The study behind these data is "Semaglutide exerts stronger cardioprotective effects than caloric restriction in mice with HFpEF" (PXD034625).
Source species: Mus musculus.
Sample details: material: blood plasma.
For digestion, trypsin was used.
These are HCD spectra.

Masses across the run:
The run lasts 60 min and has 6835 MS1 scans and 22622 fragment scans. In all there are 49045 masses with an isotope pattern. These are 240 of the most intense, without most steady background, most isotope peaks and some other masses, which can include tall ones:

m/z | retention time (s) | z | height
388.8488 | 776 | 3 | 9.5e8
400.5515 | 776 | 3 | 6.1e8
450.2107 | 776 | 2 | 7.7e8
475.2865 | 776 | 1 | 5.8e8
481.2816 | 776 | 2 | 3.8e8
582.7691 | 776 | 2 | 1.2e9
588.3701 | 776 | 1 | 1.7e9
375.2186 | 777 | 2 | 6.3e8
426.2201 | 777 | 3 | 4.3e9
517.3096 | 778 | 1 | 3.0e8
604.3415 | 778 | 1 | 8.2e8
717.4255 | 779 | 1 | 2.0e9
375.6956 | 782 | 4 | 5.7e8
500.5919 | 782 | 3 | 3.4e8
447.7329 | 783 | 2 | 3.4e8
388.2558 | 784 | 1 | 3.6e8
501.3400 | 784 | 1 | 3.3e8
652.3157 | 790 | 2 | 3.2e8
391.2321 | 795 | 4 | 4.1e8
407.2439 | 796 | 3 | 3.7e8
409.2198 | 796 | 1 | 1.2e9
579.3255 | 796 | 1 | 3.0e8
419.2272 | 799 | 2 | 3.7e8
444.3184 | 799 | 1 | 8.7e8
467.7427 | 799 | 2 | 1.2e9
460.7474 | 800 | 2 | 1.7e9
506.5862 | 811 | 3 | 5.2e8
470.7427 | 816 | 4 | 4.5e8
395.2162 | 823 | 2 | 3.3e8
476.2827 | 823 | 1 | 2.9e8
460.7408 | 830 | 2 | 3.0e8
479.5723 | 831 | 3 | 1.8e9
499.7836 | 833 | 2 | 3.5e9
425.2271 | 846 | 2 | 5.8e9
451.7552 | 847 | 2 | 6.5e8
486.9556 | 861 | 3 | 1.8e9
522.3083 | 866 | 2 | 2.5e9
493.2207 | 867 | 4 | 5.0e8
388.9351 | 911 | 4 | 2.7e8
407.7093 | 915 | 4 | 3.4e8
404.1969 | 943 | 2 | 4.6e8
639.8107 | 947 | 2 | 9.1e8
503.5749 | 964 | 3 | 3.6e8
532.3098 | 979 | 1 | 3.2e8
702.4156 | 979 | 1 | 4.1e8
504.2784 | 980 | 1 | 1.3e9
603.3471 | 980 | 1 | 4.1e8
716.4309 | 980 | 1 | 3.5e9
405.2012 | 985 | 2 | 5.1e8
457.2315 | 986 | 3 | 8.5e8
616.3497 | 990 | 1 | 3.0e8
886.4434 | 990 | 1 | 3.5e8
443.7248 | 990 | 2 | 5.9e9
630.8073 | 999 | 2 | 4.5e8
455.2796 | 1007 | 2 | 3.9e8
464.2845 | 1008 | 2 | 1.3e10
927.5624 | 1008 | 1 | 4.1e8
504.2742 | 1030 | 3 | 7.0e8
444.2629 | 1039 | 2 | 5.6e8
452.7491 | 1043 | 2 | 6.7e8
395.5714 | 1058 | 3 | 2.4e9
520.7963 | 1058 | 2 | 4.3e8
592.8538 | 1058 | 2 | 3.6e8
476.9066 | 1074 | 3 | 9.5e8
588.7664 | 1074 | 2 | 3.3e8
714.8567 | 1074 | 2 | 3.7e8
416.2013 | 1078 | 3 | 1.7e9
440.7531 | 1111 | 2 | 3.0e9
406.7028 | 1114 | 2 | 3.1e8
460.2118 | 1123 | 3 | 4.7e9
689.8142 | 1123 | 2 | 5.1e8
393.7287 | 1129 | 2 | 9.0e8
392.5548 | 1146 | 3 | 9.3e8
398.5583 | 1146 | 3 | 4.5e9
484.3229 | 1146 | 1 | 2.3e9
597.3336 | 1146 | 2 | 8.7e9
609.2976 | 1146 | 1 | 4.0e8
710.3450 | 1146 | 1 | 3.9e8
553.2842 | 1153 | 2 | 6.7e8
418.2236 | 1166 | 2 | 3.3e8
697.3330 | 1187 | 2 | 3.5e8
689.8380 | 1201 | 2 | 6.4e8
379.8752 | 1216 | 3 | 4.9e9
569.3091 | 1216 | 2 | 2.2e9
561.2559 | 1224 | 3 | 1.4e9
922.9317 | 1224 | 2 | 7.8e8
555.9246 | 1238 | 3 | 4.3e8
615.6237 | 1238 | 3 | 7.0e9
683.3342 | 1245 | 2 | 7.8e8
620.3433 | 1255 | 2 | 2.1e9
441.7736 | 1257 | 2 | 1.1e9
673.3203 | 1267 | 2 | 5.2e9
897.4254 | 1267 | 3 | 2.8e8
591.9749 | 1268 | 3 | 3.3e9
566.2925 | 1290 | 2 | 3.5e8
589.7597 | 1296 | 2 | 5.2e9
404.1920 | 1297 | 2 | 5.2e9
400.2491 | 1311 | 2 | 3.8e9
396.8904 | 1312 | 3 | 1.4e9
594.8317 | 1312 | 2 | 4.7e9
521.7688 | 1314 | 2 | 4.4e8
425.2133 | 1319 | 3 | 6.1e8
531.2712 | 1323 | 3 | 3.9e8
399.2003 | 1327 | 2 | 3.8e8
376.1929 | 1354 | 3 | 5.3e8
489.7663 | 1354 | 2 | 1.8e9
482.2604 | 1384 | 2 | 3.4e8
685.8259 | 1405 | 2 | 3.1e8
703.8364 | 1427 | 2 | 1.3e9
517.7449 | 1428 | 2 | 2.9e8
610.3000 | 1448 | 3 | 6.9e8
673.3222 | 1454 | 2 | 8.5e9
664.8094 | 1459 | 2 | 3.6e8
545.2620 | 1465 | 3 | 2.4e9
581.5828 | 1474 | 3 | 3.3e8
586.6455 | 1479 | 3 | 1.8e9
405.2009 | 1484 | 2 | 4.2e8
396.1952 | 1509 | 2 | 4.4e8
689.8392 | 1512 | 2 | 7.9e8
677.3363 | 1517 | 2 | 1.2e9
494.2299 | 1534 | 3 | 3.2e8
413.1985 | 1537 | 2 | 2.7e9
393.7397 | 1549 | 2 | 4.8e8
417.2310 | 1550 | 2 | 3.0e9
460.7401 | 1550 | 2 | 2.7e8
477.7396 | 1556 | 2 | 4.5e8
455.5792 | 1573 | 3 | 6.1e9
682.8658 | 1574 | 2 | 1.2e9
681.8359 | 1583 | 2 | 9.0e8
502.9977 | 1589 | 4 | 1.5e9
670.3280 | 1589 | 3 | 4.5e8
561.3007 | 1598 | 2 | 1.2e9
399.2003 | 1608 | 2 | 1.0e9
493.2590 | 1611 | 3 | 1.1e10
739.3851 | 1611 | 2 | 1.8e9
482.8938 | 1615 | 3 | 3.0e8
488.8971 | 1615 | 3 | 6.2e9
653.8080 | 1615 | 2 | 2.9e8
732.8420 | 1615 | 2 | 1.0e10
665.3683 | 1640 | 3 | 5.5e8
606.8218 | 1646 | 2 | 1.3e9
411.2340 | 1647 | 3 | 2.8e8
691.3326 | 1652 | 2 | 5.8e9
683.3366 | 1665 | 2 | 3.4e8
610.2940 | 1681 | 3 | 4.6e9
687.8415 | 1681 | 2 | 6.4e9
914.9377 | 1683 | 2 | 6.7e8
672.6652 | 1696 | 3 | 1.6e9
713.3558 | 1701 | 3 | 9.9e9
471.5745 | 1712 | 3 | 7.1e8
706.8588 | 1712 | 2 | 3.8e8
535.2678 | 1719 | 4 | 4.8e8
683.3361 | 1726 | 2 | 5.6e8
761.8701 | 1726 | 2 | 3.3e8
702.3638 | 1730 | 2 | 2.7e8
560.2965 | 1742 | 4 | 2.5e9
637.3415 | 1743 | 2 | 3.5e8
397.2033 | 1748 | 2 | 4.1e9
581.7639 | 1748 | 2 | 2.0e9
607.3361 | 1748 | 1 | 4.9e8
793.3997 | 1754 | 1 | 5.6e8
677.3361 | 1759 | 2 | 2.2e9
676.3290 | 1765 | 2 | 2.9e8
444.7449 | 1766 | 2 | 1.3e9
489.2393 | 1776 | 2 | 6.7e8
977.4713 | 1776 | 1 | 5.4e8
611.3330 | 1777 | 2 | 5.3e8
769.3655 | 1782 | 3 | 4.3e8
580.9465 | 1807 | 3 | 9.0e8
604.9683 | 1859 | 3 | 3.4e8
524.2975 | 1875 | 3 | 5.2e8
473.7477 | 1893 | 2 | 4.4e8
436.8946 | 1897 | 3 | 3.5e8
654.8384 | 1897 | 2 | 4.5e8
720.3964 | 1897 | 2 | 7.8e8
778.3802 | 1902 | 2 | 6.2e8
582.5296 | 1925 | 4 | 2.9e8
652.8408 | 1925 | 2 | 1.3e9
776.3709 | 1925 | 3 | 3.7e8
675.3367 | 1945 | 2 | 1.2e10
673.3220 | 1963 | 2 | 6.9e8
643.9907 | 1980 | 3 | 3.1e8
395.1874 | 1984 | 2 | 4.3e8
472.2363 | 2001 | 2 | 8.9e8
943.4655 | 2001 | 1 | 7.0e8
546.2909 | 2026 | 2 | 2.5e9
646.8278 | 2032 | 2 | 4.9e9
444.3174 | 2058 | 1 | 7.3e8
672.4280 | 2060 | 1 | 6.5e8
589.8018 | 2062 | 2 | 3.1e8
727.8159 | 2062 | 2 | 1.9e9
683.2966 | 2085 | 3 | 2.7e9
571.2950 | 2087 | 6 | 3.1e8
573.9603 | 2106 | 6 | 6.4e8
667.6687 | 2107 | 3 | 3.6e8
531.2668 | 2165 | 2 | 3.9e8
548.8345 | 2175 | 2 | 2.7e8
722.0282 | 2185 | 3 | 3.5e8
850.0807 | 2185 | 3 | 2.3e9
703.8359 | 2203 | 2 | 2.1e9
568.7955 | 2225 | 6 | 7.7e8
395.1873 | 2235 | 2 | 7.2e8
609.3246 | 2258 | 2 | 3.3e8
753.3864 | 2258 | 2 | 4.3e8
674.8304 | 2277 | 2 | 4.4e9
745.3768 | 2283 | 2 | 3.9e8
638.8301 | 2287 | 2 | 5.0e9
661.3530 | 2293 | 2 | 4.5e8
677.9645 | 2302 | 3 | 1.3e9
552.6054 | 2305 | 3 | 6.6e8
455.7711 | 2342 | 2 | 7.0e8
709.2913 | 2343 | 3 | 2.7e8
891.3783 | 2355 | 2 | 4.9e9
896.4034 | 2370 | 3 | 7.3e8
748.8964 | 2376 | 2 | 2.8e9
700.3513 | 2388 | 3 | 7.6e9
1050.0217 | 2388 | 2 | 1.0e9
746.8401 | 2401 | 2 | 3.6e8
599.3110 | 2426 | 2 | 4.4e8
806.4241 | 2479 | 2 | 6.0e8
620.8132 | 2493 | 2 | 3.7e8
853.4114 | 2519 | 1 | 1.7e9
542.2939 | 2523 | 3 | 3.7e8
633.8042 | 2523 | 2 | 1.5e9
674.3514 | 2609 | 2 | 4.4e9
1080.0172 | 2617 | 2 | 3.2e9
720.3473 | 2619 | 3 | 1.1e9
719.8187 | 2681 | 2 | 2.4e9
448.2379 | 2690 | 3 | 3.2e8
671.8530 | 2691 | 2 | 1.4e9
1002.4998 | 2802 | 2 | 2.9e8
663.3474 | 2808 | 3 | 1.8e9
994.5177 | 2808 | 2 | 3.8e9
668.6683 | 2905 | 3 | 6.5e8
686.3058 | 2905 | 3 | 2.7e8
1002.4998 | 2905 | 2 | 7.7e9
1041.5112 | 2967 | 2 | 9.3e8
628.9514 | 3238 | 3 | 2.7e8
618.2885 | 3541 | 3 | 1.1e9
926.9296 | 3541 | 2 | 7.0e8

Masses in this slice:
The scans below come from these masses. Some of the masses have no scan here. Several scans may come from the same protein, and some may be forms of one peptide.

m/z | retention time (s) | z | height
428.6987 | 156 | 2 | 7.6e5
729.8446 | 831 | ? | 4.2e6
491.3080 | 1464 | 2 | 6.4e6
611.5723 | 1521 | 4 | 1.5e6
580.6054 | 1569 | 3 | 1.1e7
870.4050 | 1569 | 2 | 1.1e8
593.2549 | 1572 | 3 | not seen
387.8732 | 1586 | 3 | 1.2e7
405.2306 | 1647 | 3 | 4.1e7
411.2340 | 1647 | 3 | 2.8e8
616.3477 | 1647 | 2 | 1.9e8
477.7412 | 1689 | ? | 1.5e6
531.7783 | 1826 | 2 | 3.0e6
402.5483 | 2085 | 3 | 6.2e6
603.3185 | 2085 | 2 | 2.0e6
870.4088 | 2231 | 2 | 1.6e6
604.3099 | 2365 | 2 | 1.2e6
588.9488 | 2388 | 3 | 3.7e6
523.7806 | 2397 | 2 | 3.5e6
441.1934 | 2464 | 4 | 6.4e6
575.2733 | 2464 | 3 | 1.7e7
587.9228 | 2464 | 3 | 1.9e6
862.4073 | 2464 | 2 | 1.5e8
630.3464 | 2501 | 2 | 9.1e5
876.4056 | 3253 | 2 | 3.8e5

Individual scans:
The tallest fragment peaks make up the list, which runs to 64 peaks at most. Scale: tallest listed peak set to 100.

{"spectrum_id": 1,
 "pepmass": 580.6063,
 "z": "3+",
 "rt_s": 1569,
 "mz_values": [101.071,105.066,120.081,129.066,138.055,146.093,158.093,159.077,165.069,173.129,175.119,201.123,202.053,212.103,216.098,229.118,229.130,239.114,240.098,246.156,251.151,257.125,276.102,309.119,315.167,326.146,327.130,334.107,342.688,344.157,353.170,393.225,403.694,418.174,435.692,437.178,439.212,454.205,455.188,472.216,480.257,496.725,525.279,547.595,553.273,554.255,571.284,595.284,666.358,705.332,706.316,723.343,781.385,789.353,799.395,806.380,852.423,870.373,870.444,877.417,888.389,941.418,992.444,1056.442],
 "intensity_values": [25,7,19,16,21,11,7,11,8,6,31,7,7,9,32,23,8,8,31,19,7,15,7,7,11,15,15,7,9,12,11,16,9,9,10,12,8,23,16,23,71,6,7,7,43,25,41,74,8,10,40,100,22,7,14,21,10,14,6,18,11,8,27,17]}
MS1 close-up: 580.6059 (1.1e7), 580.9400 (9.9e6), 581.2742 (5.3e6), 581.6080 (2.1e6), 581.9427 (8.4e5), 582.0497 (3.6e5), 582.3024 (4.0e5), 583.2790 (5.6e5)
Interpretation: QQSQVLDAM[+15.9949]QDSFAR
Estimated probability: 99%
Protein: Clusterin (Clu, Q06890)
Interpreted peaks: 101.071 a1, 120.081 immonium F, 158.093 y1-NH3, 175.119 y1, 201.123 LD-CO internal, 216.098 QS internal, 229.118 LD internal, 229.130 a2, 239.114 b2-H2O, 240.098 b2-NH3, 246.156 y2, 257.125 b2, 276.102 M[+15.9949]Q internal, 315.167 SQV internal, 326.146 b3-H2O, 327.130 b3-NH3, 334.107 DAM[+15.9949] internal, 344.157 b3, 353.170 y6-H2O++, 393.225 y3, 403.694 y7-CH4SO++, 435.692 y7++, 454.205 b4-H2O, 455.188 b4-NH3, 472.216 b4, 480.257 y4, 553.273 b5-H2O, 554.255 b5-NH3, 571.284 b5, 595.284 y5, 666.358 b6-H2O, 705.332 y6-H2O, 706.316 y6-NH3, 723.343 y6, 781.385 b7-H2O, 799.395 b7, 806.380 y14++, 852.423 b8-H2O, 870.373 y7, 877.417 y8-CH4SO, 941.418 y8, 992.444 y9-CH4SO, 1056.442 y9

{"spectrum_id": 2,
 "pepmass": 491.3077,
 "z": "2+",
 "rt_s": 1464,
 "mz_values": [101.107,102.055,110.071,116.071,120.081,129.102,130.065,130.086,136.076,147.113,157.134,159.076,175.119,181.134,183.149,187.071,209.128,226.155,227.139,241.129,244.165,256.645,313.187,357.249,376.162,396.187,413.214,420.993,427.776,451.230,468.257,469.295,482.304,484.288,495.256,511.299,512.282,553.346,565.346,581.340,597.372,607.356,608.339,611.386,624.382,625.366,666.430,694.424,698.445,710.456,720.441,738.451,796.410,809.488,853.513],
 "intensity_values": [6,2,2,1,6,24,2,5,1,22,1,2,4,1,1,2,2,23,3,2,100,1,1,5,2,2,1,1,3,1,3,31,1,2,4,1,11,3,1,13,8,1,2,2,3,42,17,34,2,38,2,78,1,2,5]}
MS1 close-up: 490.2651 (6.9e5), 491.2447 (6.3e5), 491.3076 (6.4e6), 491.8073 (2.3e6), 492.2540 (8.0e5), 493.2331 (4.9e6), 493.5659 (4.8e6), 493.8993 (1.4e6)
Interpretation: [+26.0157]-TREVLLPK
Estimated probability: 85%
Next best: anything else, probability 15%
Protein: Heparin cofactor 2 (Serpind1, P49182)
Interpreted peaks: 101.107 immonium K, 102.055 immonium E, 129.102 y1-H2O, 130.086 y1-NH3, 147.113 y1, 226.155 y2-H2O, 227.139 y2-NH3, 244.165 y2, 256.645 b4++, 313.187 b5++, 357.249 y3, 396.187 b3-NH3, 413.214 b3, 427.776 y7++, 482.304 prec-H2O++, 484.288 a4, 495.256 b4-NH3, 512.282 b4, 597.372 a5, 607.356 b5-H2O, 608.339 b5-NH3, 625.366 b5, 698.445 y6, 710.456 a6, 720.441 b6-H2O, 738.451 b6

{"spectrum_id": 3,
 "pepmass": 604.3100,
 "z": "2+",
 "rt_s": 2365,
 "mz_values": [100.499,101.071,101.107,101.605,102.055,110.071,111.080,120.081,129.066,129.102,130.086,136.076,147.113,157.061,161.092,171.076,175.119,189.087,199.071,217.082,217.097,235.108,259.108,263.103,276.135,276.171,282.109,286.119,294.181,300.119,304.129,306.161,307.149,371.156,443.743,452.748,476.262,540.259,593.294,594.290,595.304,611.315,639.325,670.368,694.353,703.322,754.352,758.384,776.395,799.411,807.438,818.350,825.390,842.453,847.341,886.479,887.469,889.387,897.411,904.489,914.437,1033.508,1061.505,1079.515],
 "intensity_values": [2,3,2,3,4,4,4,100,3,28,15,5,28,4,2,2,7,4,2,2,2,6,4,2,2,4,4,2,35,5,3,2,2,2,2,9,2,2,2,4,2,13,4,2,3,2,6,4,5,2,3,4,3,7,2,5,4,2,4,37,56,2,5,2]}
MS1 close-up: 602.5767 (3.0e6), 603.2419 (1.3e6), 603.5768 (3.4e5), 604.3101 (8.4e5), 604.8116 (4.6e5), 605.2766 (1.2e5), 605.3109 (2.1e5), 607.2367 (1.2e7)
Interpretation: [+27.9949]-QFPIREDFK
Estimated probability: 85%
Next best: anything else, probability 15%
Protein: Heparin cofactor 2 (Serpind1, P49182)
Interpreted peaks: 101.071 immonium Q, 101.107 immonium K, 102.055 immonium E, 120.081 immonium F, 129.066 a1, 129.102 y1-H2O, 130.086 y1-NH3, 147.113 y1, 157.061 b1, 235.108 DF-CO internal, 263.103 DF internal, 276.135 a2, 276.171 y2-H2O, 286.119 b2-H2O, 294.181 y2, 304.129 b2, 443.743 y7-H2O++, 452.748 y7++, 595.304 prec-H2O++, 611.315 PIRED internal, 670.368 b5, 694.353 y5, 758.384 PIREDF internal, 799.411 b6, 807.438 y6, 886.479 y7-H2O, 887.469 y7-NH3, 897.411 b7-NH3, 904.489 y7, 914.437 b7, 1033.508 a8, 1061.505 b8

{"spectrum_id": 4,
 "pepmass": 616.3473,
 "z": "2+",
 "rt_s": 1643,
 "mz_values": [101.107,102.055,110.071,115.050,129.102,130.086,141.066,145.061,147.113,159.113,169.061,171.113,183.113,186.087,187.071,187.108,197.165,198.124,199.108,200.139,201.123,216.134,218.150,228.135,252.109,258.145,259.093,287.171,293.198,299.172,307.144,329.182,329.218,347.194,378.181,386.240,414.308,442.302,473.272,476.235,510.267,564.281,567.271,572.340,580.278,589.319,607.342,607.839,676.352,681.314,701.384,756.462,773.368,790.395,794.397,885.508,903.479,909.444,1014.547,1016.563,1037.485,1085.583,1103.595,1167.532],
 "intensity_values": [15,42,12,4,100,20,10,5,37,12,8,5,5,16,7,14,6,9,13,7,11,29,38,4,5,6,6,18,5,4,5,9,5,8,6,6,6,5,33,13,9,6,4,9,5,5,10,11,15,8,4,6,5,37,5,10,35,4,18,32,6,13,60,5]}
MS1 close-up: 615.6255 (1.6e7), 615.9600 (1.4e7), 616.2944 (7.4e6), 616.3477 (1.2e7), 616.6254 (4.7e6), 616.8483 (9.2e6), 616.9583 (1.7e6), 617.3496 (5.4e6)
Interpretation: KSLLNSLEEAK
Estimated probability: 99%
Protein: Clusterin (Clu, Q06890)
Interpreted peaks: 101.107 a1, 102.055 immonium E, 129.102 y1-H2O, 130.086 y1-NH3, 147.113 y1, 198.124 b2-H2O, 199.108 b2-NH3, 200.139 y2-H2O, 201.123 y2-NH3, 216.134 b2, 218.150 y2, 228.135 LN internal, 259.093 EE internal, 329.182 y3-H2O, 329.218 b3, 347.194 y3, 414.308 a4, 442.302 b4, 476.235 y4, 589.319 y5, 607.342 prec-H2O++, 607.839 prec-NH3++, 676.352 y6, 756.462 b7, 773.368 y7-NH3, 790.395 y7, 885.508 b8, 903.479 y8, 1014.547 b9, 1016.563 y9, 1085.583 b10, 1103.595 y10

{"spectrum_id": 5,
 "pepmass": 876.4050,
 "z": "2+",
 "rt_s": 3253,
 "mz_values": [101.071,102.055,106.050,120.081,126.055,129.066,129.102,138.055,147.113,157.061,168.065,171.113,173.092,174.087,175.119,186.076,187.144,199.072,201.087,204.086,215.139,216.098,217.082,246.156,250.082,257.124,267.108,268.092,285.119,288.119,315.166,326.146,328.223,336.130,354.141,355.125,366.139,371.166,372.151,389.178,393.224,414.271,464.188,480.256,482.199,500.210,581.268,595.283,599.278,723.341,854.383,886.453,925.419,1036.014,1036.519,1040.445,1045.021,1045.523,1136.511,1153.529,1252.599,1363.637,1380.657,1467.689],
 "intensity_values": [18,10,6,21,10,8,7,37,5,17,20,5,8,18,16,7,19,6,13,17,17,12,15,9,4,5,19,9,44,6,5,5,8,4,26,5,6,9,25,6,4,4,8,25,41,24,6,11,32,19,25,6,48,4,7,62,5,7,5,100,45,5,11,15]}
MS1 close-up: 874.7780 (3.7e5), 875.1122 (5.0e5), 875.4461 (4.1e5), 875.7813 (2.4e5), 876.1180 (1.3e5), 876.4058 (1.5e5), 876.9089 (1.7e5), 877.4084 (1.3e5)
Relative to scan 1, this peptide measures about 12.00 Da heavier. Recurring here: that scan's y1, y2, y3, y4, y5 and y6.
Interpretation: [+27.9949]-QQSQVLDAMQDSFAR
Estimated probability: 90%
Protein: Clusterin (Clu, Q06890)
Interpreted peaks: 101.071 immonium Q, 120.081 immonium F, 129.066 a1, 157.061 b1, 175.119 y1, 216.098 QS internal, 246.156 y2, 257.124 a2, 267.108 b2-H2O, 268.092 b2-NH3, 285.119 b2, 315.166 SQV internal, 354.141 b3-H2O, 355.125 b3-NH3, 372.151 b3, 393.224 y3, 480.256 y4, 482.199 b4-H2O, 500.210 b4, 581.268 b5-H2O, 595.283 y5, 599.278 b5, 723.341 y6, 854.383 y7, 925.419 y8, 1040.445 y9, 1136.511 y10-NH3, 1153.529 y10, 1252.599 y11, 1363.637 y12-NH3, 1380.657 y12, 1467.689 y13

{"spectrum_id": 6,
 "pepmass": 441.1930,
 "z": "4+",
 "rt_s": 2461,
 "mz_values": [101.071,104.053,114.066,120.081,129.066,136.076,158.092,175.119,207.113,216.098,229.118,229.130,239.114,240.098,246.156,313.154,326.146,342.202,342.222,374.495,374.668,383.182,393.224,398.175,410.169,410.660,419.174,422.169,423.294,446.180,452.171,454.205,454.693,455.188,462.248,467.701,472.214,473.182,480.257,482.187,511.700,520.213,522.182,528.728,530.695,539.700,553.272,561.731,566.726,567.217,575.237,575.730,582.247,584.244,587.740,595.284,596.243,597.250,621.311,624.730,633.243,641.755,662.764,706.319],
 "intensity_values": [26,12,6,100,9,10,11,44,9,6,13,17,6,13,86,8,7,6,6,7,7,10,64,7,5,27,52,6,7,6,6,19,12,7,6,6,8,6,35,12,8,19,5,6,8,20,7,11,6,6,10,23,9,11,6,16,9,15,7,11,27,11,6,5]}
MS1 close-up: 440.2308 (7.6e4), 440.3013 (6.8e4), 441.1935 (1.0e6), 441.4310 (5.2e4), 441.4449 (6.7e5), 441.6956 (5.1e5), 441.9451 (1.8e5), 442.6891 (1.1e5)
Compared with scan 5, the neutral mass is about 9.95 Da heavier. Recurring here: scan 5's y1, y2, y3, y4 and y5.
Interpretation: QQSQVLDAMQDSFAR and a calcium ion in place of two protons (+37.947 Da), position not fixed by the fragments
Estimated probability: 90%
Protein: Clusterin (Clu, Q06890)
Interpreted peaks: 101.071 a1, 104.053 immonium M, 120.081 immonium F, 158.092 y1-NH3, 175.119 y1, 216.098 QS internal, 229.130 a2, 239.114 b2-H2O, 240.098 b2-NH3, 246.156 y2, 326.146 b3-H2O, 393.224 y3, 454.205 b4-H2O, 455.188 b4-NH3, 462.248 y4-H2O, 472.214 b4, 480.257 y4, 530.695 y9-H2O++, 539.700 y9++, 553.272 b5-H2O, 595.284 y5, 596.243 y10++, 706.319 y6-NH3

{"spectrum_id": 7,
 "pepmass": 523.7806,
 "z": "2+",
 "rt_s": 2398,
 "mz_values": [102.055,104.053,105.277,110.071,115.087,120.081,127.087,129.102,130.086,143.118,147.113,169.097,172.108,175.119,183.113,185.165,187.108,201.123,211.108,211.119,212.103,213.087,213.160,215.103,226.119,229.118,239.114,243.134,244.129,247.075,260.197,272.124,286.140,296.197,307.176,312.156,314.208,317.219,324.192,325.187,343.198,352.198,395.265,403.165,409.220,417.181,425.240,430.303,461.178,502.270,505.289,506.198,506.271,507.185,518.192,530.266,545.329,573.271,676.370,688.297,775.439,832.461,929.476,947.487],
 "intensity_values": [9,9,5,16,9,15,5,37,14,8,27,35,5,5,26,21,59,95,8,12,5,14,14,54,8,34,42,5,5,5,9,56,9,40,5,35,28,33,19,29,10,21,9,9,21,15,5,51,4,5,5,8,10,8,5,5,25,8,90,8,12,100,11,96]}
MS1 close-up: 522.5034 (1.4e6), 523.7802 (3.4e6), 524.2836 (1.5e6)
Interpretation: VDGVMDLGIK
Estimated probability: 99%
Protein: Complement component C8 beta chain (C8b, Q8BH35)
Interpreted peaks: 104.053 immonium M, 129.102 y1-H2O, 130.086 y1-NH3, 147.113 y1, 187.108 a2, 201.123 DL-CO internal, 215.103 b2, 229.118 DL internal, 244.129 a3, 247.075 MD internal, 260.197 y2, 272.124 b3, 286.140 DLG internal, 317.219 y3, 403.165 DGVM internal, 417.181 MDLG internal, 430.303 y4, 545.329 y5, 676.370 y6, 775.439 y7, 832.461 y8, 929.476 y9-H2O, 947.487 y9

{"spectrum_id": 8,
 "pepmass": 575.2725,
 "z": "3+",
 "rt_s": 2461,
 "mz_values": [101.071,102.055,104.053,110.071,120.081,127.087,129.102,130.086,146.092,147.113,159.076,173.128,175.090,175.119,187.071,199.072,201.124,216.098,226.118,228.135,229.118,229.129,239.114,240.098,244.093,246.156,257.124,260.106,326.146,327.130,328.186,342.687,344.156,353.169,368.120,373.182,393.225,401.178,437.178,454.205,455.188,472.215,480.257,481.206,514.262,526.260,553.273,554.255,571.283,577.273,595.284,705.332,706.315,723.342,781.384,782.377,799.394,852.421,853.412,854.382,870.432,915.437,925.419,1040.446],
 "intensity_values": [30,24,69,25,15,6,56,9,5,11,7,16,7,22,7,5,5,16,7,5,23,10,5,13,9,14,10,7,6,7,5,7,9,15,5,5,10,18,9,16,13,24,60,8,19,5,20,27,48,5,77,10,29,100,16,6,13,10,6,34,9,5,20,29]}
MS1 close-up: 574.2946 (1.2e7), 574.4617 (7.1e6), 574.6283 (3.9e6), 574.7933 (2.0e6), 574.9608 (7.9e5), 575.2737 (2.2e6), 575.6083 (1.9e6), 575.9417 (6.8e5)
Compared with scan 1, this peptide measures about 16.00 Da lighter. Recurring here: that scan's b5, b7, y1, y2, y3, y4, y5 and y6. Shifted by that mass: that scan's y7 to 854.382, y8 to 925.419, y9 to 1040.446.
Interpretation: QQSQVLDAMQDSFAR
Estimated probability: 99%
Protein: Clusterin (Clu, Q06890)
Interpreted peaks: 101.071 a1, 104.053 immonium M, 120.081 immonium F, 159.076 DA-CO internal, 175.119 y1, 187.071 DA internal, 201.124 LD-CO internal, 216.098 QS internal, 228.135 QV internal, 229.118 LD internal, 229.129 a2, 239.114 b2-H2O, 240.098 b2-NH3, 244.093 QD internal, 246.156 y2, 257.124 b2, 260.106 MQ internal, 326.146 b3-H2O, 327.130 b3-NH3, 328.186 VLD internal, 344.156 b3, 353.169 y6-H2O++, 393.225 y3, 454.205 b4-H2O, 455.188 b4-NH3, 472.215 b4, 480.257 y4, 553.273 b5-H2O, 554.255 b5-NH3, 571.283 b5, 577.273 y10++, 595.284 y5, 705.332 y6-H2O, 706.315 y6-NH3, 723.342 y6, 781.384 b7-H2O, 799.394 b7, 852.421 b8-H2O, 853.412 b8-NH3, 854.382 y7, 870.432 b8, 925.419 y8, 1040.446 y9

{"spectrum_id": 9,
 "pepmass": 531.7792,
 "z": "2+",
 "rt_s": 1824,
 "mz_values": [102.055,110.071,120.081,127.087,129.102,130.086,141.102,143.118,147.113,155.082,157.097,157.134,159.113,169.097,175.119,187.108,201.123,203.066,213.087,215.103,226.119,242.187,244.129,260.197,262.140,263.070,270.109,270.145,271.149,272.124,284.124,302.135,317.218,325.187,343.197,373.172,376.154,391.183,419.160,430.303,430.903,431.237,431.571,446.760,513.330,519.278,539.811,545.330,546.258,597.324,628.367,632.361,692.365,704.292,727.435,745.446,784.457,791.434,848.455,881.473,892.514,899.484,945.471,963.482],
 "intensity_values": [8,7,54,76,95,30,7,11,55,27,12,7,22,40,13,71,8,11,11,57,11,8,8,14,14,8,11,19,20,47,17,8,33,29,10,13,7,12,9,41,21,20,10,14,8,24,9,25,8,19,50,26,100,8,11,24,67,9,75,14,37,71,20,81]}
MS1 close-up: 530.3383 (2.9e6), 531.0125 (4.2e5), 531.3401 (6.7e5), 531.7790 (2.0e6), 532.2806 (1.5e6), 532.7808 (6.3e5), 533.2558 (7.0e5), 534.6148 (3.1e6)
Against scan 7, this peptide measures about 16.00 Da heavier. Shared peaks include scan 7's b2, b3, y1, y2, y3, y4 and y5. Shifted by that mass: scan 7's y6 to 692.365, y7 to 791.434, y8 to 848.455, y9 to 963.482.
Interpretation: VDGVM[+15.9949]DLGIK
Estimated probability: 99%
Protein: Complement component C8 beta chain (C8b, Q8BH35)
Interpreted peaks: 129.102 y1-H2O, 130.086 y1-NH3, 147.113 y1, 187.108 a2, 215.103 b2, 242.187 y2-H2O, 244.129 a3, 260.197 y2, 272.124 b3, 317.218 y3, 376.154 M[+15.9949]DL internal, 419.160 DGVM[+15.9949] internal, 430.303 y4, 545.330 y5, 628.367 y6-CH4SO, 692.365 y6, 727.435 y7-CH4SO, 784.457 y8-CH4SO, 791.434 y7, 848.455 y8, 899.484 y9-CH4SO, 945.471 y9-H2O, 963.482 y9

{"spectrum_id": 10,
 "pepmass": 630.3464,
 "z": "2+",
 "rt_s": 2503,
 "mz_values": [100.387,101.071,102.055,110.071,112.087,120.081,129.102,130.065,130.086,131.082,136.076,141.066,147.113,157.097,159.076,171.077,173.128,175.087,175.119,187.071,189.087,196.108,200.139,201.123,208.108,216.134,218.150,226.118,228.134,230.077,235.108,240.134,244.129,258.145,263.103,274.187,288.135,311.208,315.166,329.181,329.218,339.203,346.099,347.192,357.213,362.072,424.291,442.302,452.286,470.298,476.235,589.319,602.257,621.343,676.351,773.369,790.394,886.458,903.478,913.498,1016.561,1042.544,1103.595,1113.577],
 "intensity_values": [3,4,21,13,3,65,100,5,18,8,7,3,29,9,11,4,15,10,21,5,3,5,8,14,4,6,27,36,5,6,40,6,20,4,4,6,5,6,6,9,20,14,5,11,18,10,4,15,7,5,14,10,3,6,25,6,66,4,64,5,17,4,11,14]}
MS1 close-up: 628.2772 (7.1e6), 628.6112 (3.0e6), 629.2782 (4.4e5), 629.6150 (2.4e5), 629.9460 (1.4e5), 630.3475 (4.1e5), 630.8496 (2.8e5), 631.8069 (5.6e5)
Relative to scan 4, the neutral mass is about 28.00 Da heavier. Shared peaks include scan 4's y3, y4, y5, y6, y7, y8, y9 and y10. Shifted by that mass: that scan's b2 to 244.129, b3 to 357.213, b4 to 470.298, b8 to 913.498, b9 to 1042.544.
Interpretation: [+27.9949]-KSLLNSLEEAK
Estimated probability: 90%
Protein: Clusterin (Clu, Q06890)
Interpreted peaks: 102.055 immonium E, 129.102 a1, 130.086 y1-NH3, 147.113 y1, 157.097 b1, 200.139 y2-H2O, 201.123 y2-NH3, 216.134 a2, 218.150 y2, 226.118 b2-H2O, 228.134 LN internal, 244.129 b2, 315.166 LNS internal, 329.181 y3-H2O, 329.218 a3, 339.203 b3-H2O, 347.192 y3, 357.213 b3, 442.302 a4, 452.286 b4-H2O, 470.298 b4, 476.235 y4, 589.319 y5, 621.343 prec-H2O++, 676.351 y6, 773.369 y7-NH3, 790.394 y7, 886.458 y8-NH3, 903.478 y8, 913.498 b8, 1016.561 y9, 1042.544 b9, 1103.595 y10, 1113.577 b10

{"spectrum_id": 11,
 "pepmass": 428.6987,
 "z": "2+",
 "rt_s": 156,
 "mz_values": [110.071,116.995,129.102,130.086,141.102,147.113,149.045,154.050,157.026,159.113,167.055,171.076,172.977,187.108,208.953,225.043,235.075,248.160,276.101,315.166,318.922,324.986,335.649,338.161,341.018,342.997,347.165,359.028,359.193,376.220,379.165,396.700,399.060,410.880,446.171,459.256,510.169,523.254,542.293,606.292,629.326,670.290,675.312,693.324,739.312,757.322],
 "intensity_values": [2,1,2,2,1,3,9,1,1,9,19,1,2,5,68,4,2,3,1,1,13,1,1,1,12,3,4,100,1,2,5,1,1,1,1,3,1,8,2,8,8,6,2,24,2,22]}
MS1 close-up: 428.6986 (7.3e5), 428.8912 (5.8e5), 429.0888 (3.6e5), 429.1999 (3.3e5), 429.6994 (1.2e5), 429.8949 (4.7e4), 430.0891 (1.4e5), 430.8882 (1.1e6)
Interpretation: VSM[+15.9949]M[+15.9949]QTK
Estimated probability: 99%
Protein: Heparin cofactor 2 (Serpind1, P49182)
Interpreted peaks: 129.102 y1-H2O, 130.086 y1-NH3, 147.113 y1, 159.113 a2, 187.108 b2, 248.160 y2, 335.649 y5++, 347.165 y6-CH4SO++, 359.193 y3-NH3, 376.220 y3, 379.165 y6++, 396.700 prec-CH4SO++, 459.256 y4-CH4SO, 523.254 y4, 606.292 y5-CH4SO, 670.290 y5, 693.324 y6-CH4SO, 739.312 y6-H2O, 757.322 y6

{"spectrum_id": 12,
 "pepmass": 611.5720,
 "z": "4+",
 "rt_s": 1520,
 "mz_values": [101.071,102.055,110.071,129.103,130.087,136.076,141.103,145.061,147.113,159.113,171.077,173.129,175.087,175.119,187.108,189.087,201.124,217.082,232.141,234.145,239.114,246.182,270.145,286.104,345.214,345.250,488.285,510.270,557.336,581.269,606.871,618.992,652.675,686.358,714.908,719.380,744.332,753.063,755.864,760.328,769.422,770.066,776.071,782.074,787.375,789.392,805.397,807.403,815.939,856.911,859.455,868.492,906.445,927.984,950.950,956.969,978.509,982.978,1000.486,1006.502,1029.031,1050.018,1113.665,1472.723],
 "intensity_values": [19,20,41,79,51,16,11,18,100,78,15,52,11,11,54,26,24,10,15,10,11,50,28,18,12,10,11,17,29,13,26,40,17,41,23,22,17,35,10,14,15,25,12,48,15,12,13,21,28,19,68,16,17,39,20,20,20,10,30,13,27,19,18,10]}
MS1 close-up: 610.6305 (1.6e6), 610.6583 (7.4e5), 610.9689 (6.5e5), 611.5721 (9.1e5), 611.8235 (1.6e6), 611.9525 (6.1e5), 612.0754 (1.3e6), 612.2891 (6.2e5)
Interpretation: VSTVTTHSSDSEVPSRVTEVVVK
Estimated probability: 99%
Protein: Clusterin (Clu, Q06890)
Interpreted peaks: 102.055 immonium E, 110.071 immonium H, 129.103 y1-H2O, 130.087 y1-NH3, 147.113 y1, 159.113 a2, 171.077 ST-H2O internal, 173.129 y3++, 187.108 b2, 189.087 ST internal, 201.124 TV internal, 217.082 SE internal, 239.114 TH internal, 246.182 y2, 270.145 b3-H2O, 345.250 y3, 557.336 y10++, 606.871 y11++, 618.992 y17+++, 652.675 y18+++, 686.358 y19+++, 714.908 y13++, 719.380 y20+++, 753.063 y21+++, 782.074 y22+++, 815.939 y15++, 859.455 y16++, 927.984 y17++, 978.509 y18++, 1000.486 b19++, 1029.031 y19++, 1050.018 b20++, 1113.665 y10

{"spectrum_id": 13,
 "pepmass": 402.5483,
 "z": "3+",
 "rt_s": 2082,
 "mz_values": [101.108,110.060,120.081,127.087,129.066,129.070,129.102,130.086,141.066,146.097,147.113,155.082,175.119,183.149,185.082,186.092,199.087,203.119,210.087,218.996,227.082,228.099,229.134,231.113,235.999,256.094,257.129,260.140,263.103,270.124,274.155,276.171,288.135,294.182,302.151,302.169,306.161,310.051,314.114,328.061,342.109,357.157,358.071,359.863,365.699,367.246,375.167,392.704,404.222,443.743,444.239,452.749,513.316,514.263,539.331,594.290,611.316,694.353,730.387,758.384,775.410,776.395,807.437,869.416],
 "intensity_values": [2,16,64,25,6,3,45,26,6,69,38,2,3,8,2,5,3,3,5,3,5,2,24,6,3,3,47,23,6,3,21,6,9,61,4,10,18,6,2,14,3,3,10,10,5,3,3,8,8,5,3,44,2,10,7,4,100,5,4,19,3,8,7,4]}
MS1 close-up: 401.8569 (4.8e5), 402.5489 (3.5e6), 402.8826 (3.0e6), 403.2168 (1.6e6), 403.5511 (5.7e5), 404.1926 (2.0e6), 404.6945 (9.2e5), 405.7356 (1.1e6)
Against scan 3, this peptide measures about 1.98 Da lighter. Recurring here: that scan's y1, y2, y5, y6 and y7++. Shifted by that mass: that scan's b1 to 155.082, b2 to 302.151.
Interpretation: [+26.0157]-QFPIREDFK
Estimated probability: 85%
Next best: anything else, probability 15%
Protein: Heparin cofactor 2 (Serpind1, P49182)
Interpreted peaks: 101.108 immonium K, 120.081 immonium F, 127.087 a1, 129.102 y1-H2O, 130.086 y1-NH3, 147.113 y1, 155.082 b1, 274.155 a2, 276.171 y2-H2O, 294.182 y2, 302.151 b2, 302.169 y7+++, 367.246 PIR internal, 404.222 y6++, 443.743 y7-H2O++, 444.239 y7-NH3++, 452.749 y7++, 514.263 IRED internal, 611.316 PIRED internal, 694.353 y5, 758.384 PIREDF internal, 807.437 y6

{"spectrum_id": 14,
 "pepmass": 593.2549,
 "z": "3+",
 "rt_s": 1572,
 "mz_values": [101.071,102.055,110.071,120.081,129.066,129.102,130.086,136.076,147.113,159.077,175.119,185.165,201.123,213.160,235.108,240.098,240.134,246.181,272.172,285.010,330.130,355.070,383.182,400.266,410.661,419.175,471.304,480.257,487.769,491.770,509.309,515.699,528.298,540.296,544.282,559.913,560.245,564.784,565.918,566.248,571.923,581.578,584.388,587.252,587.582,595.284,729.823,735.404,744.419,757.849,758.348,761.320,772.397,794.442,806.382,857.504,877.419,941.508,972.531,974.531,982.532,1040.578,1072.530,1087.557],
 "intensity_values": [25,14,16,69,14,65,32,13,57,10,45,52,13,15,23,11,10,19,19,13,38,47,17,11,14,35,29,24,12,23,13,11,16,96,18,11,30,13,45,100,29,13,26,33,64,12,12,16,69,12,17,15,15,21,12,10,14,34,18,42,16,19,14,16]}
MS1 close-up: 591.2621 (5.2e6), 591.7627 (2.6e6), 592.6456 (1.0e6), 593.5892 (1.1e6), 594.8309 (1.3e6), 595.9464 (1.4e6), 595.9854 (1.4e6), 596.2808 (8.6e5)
Interpretation: QQSQVLDAM[+15.9949]QDSFAR with a calcium ion in place of two protons (+37.947 Da); the site is not settled
Estimated probability: 40%
Next best: anything else, probability 60%
Protein: Clusterin (Clu, Q06890), if the peptide is right
Interpreted peaks: 101.071 a1, 120.081 immonium F, 175.119 y1, 240.098 b2-NH3, 480.257 y4, 571.923 prec-CH4SO+++, 587.252 prec-H2O+++, 587.582 prec-NH3+++, 595.284 y5, 761.320 y13++, 806.382 y7-CH4SO, 877.419 y8-CH4SO

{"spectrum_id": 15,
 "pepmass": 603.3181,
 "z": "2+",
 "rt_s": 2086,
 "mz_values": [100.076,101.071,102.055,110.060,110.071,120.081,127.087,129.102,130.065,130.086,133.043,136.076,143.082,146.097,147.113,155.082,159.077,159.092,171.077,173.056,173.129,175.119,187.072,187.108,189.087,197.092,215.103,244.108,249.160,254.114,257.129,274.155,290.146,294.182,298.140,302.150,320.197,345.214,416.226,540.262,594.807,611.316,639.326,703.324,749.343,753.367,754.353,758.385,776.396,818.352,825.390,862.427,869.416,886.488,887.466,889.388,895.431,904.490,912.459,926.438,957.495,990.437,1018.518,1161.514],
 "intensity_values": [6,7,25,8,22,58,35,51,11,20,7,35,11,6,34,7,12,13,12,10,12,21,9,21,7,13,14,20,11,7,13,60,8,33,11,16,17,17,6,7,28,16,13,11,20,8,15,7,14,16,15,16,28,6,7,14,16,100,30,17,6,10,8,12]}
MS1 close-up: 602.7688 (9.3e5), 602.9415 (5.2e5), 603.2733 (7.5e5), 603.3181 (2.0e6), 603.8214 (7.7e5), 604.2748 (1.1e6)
Same neutral mass as scan 13, in a different charge state and at about the same time. Shared peaks include that scan's b1, b2, y1 and y2.
Interpretation: [+26.0157]-QFPIREDFK
Estimated probability: 90%
Protein: Heparin cofactor 2 (Serpind1, P49182)
Interpreted peaks: 101.071 immonium Q, 102.055 immonium E, 120.081 immonium F, 127.087 a1, 129.102 y1-H2O, 130.086 y1-NH3, 147.113 y1, 155.082 b1, 274.155 a2, 294.182 y2, 302.150 b2, 594.807 prec-NH3++, 611.316 PIRED internal, 758.385 PIREDF internal, 887.466 y7-NH3, 895.431 b7-NH3, 904.490 y7, 912.459 b7

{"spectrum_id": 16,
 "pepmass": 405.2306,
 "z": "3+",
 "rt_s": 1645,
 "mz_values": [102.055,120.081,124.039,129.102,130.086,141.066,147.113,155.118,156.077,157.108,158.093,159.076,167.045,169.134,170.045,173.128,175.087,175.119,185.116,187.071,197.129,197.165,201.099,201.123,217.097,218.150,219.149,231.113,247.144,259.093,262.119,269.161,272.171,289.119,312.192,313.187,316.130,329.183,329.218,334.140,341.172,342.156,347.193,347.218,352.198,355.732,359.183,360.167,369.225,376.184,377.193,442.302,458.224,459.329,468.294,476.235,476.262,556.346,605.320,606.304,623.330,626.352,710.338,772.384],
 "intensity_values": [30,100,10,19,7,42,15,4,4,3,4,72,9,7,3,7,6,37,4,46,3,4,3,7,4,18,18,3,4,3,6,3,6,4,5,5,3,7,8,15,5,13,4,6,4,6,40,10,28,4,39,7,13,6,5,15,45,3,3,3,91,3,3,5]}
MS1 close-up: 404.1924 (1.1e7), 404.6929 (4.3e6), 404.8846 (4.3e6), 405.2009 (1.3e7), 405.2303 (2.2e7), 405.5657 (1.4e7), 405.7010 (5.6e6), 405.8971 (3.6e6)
Interpretation: KSLLNS[-18.0106]LEEAK
Estimated probability: 35%
Next best: anything else, probability 65%
Protein: Clusterin (Clu, Q06890), if the peptide is right
Interpreted peaks: 102.055 immonium E, 129.102 y1-H2O, 130.086 y1-NH3, 147.113 y1, 201.123 y2-NH3, 218.150 y2, 312.192 b3-NH3, 313.187 b6++, 329.183 y3-H2O, 329.218 b3, 347.193 y3, 442.302 b4, 458.224 y4-H2O, 476.235 y4, 556.346 b5, 772.384 y7

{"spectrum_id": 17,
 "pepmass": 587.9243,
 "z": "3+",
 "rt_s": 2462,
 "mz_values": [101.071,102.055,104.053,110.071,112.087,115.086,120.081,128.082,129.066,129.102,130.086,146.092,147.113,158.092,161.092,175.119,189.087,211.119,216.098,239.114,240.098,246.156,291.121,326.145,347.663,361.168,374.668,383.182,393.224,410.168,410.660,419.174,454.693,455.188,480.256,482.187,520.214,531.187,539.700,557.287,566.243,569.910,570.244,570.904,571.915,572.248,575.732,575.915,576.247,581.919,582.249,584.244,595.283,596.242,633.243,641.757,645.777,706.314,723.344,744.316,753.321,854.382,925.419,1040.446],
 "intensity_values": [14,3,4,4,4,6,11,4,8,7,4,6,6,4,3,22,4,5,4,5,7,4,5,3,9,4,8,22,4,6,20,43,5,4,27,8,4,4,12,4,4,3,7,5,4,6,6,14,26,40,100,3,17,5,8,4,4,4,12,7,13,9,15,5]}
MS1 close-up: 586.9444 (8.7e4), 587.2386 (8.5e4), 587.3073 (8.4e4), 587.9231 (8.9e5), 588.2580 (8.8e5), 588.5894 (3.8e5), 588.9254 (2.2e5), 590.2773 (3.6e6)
Same neutral mass as scan 6, in a different charge state and at about the same time. Shared peaks include scan 6's y1, y2, y3, y4, y5, y9++ and y10++.
Interpretation: QQSQVLDAMQDSFAR + a calcium ion in place of two protons (+37.947 Da) (site open)
Estimated probability: 90%
Protein: Clusterin (Clu, Q06890)
Interpreted peaks: 101.071 a1, 104.053 immonium M, 112.087 immonium R-NH3, 120.081 immonium F, 158.092 y1-NH3, 175.119 y1, 216.098 QS internal, 239.114 b2-H2O, 240.098 b2-NH3, 246.156 y2, 326.145 b3-H2O, 393.224 y3, 455.188 b4-NH3, 480.256 y4, 531.187 y9-NH3++, 539.700 y9++, 581.919 prec-H2O+++, 582.249 prec-NH3+++, 595.283 y5, 596.242 y10++, 645.777 y11++, 706.314 y6-NH3, 723.344 y6, 744.316 y13-H2O++, 753.321 y13++, 854.382 y7, 925.419 y8

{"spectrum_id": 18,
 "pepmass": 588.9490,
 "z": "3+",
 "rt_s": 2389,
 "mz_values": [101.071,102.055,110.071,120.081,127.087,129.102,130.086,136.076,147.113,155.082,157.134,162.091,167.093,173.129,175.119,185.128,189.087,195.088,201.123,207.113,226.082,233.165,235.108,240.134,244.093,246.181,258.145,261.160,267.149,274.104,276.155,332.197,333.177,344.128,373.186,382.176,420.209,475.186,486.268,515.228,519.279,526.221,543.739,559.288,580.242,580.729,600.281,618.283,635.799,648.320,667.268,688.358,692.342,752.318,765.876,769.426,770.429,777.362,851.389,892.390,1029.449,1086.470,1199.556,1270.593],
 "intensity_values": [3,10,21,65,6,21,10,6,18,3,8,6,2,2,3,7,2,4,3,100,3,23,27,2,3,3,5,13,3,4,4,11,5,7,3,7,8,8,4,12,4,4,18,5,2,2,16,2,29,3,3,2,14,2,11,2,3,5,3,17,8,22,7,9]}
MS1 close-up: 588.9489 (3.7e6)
Interpretation: SFFIALGHDEEVSGEK
Estimated probability: 90%
Protein: N-fatty-acyl-amino acid synthase/hydrolase PM20D1 (Pm20d1, Q8C165)
Interpreted peaks: 102.055 immonium E, 110.071 immonium H, 120.081 immonium F, 129.102 y1-H2O, 130.086 y1-NH3, 147.113 y1, 157.134 IA-CO internal, 167.093 y3++, 185.128 IA internal, 195.088 GH internal, 207.113 a2, 233.165 FI-CO internal, 235.108 b2, 258.145 y2-H2O, 261.160 FI internal, 274.104 SGE internal, 276.155 y2, 332.197 FIA internal, 333.177 y3, 382.176 b3, 420.209 y4, 515.228 y9++, 519.279 y5, 543.739 y10++, 600.281 y11++, 635.799 y12++, 648.320 y6, 692.342 y13++, 765.876 y14++, 777.362 y7, 892.390 y8, 1029.449 y9, 1086.470 y10, 1199.556 y11, 1270.593 y12

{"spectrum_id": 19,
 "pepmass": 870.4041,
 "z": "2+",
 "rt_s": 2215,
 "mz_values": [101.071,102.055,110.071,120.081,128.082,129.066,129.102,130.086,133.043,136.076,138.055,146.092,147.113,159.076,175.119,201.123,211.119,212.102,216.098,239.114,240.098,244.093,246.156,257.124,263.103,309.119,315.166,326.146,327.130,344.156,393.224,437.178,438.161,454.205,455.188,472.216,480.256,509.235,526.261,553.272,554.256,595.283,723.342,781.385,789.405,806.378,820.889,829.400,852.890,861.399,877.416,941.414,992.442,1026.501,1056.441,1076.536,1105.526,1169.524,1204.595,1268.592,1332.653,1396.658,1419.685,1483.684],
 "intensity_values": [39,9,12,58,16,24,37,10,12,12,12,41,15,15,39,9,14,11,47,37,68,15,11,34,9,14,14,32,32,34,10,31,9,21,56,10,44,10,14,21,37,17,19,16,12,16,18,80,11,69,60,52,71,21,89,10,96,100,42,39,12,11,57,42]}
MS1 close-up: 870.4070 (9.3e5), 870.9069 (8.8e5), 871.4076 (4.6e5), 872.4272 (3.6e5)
Same neutral mass as scan 1, in a different charge state, but 11 min later. Shared peaks include that scan's y2, y3, y4, y5, y6, y8, y9 and y14++.
Interpretation: QQSQVLDAM[+15.9949]QDSFAR
Estimated probability: 99%
Protein: Clusterin (Clu, Q06890)
Interpreted peaks: 101.071 a1, 120.081 immonium F, 175.119 y1, 216.098 QS internal, 239.114 b2-H2O, 240.098 b2-NH3, 244.093 QD internal, 246.156 y2, 257.124 b2, 315.166 SQV internal, 326.146 b3-H2O, 327.130 b3-NH3, 344.156 b3, 393.224 y3, 454.205 b4-H2O, 455.188 b4-NH3, 472.216 b4, 480.256 y4, 553.272 b5-H2O, 554.256 b5-NH3, 595.283 y5, 723.342 y6, 781.385 b7-H2O, 806.378 y14++, 861.399 prec-H2O++, 877.416 y8-CH4SO, 941.414 y8, 992.442 y9-CH4SO, 1056.441 y9, 1105.526 y10-CH4SO, 1169.524 y10, 1204.595 y11-CH4SO, 1268.592 y11, 1332.653 y12-CH4SO, 1396.658 y12, 1419.685 y13-CH4SO, 1483.684 y13

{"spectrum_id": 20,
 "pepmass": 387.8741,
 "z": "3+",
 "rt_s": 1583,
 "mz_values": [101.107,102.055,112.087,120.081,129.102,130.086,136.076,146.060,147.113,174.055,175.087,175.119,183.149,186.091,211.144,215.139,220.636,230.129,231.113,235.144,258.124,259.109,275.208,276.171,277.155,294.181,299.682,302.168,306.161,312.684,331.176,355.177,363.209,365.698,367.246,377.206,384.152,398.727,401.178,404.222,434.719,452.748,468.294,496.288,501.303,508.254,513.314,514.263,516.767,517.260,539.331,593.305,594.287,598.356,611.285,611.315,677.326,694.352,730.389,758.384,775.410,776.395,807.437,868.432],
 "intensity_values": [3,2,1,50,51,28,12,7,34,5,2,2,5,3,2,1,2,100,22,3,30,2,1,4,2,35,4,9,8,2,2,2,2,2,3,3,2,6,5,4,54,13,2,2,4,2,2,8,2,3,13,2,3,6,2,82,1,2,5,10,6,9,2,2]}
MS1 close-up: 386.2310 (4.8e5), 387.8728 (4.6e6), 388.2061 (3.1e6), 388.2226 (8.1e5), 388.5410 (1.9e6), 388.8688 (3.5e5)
Interpretation: no peptide assigned

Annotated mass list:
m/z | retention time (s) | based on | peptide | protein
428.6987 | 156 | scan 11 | VSM[+15.9949]M[+15.9949]QTK | Serpind1
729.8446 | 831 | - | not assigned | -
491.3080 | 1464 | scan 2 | [+26.0157]-TREVLLPK | Serpind1
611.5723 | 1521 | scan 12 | VSTVTTHSSDSEVPSRVTEVVVK | Clu
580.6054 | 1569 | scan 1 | QQSQVLDAM[+15.9949]QDSFAR | Clu
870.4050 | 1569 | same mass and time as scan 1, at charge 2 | QQSQVLDAM[+15.9949]QDSFAR | Clu
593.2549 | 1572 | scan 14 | QQSQVLDAM[+15.9949]QDSFAR and a calcium ion in place of two protons (+37.947 Da), position not fixed by the fragments (only a guess) | Clu, if the peptide is right
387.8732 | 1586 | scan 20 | not assigned | -
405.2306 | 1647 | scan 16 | KSLLNS[-18.0106]LEEAK (only a guess) | Clu, if the peptide is right
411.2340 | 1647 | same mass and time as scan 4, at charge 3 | KSLLNSLEEAK | Clu
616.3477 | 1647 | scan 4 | KSLLNSLEEAK | Clu
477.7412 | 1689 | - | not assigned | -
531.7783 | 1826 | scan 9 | VDGVM[+15.9949]DLGIK | C8b
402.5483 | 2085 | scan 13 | [+26.0157]-QFPIREDFK | Serpind1
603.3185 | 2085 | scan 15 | [+26.0157]-QFPIREDFK | Serpind1
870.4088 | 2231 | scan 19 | QQSQVLDAM[+15.9949]QDSFAR | Clu
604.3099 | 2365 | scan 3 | [+27.9949]-QFPIREDFK | Serpind1
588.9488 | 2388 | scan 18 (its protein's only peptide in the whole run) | SFFIALGHDEEVSGEK | Pm20d1 (rests on one peptide)
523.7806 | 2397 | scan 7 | VDGVMDLGIK | C8b
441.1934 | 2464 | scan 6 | QQSQVLDAMQDSFAR, carrying a calcium ion in place of two protons (+37.947 Da) at an undetermined site | Clu
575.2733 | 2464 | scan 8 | QQSQVLDAMQDSFAR | Clu
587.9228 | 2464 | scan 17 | QQSQVLDAMQDSFAR, carrying a calcium ion in place of two protons (+37.947 Da) at an undetermined site | Clu
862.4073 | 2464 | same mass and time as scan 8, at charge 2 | QQSQVLDAMQDSFAR | Clu
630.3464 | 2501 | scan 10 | [+27.9949]-KSLLNSLEEAK | Clu
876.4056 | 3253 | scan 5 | [+27.9949]-QQSQVLDAMQDSFAR | Clu

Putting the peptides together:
- Scans 1, 4, 5, 6, 8, 10, 12, 17 and 19: 3 peptides of Clusterin (Clu, Q06890). These scans cover residues 67-77, 167-181 and 385-407 of its 448 residues. Scans 14 and 16 may belong here too.
- Scans 2, 3, 11, 13 and 15: 3 peptides of Heparin cofactor 2 (Serpind1, P49182). These scans cover residues 208-216, 302-308 and 368-375 of its 478 residues.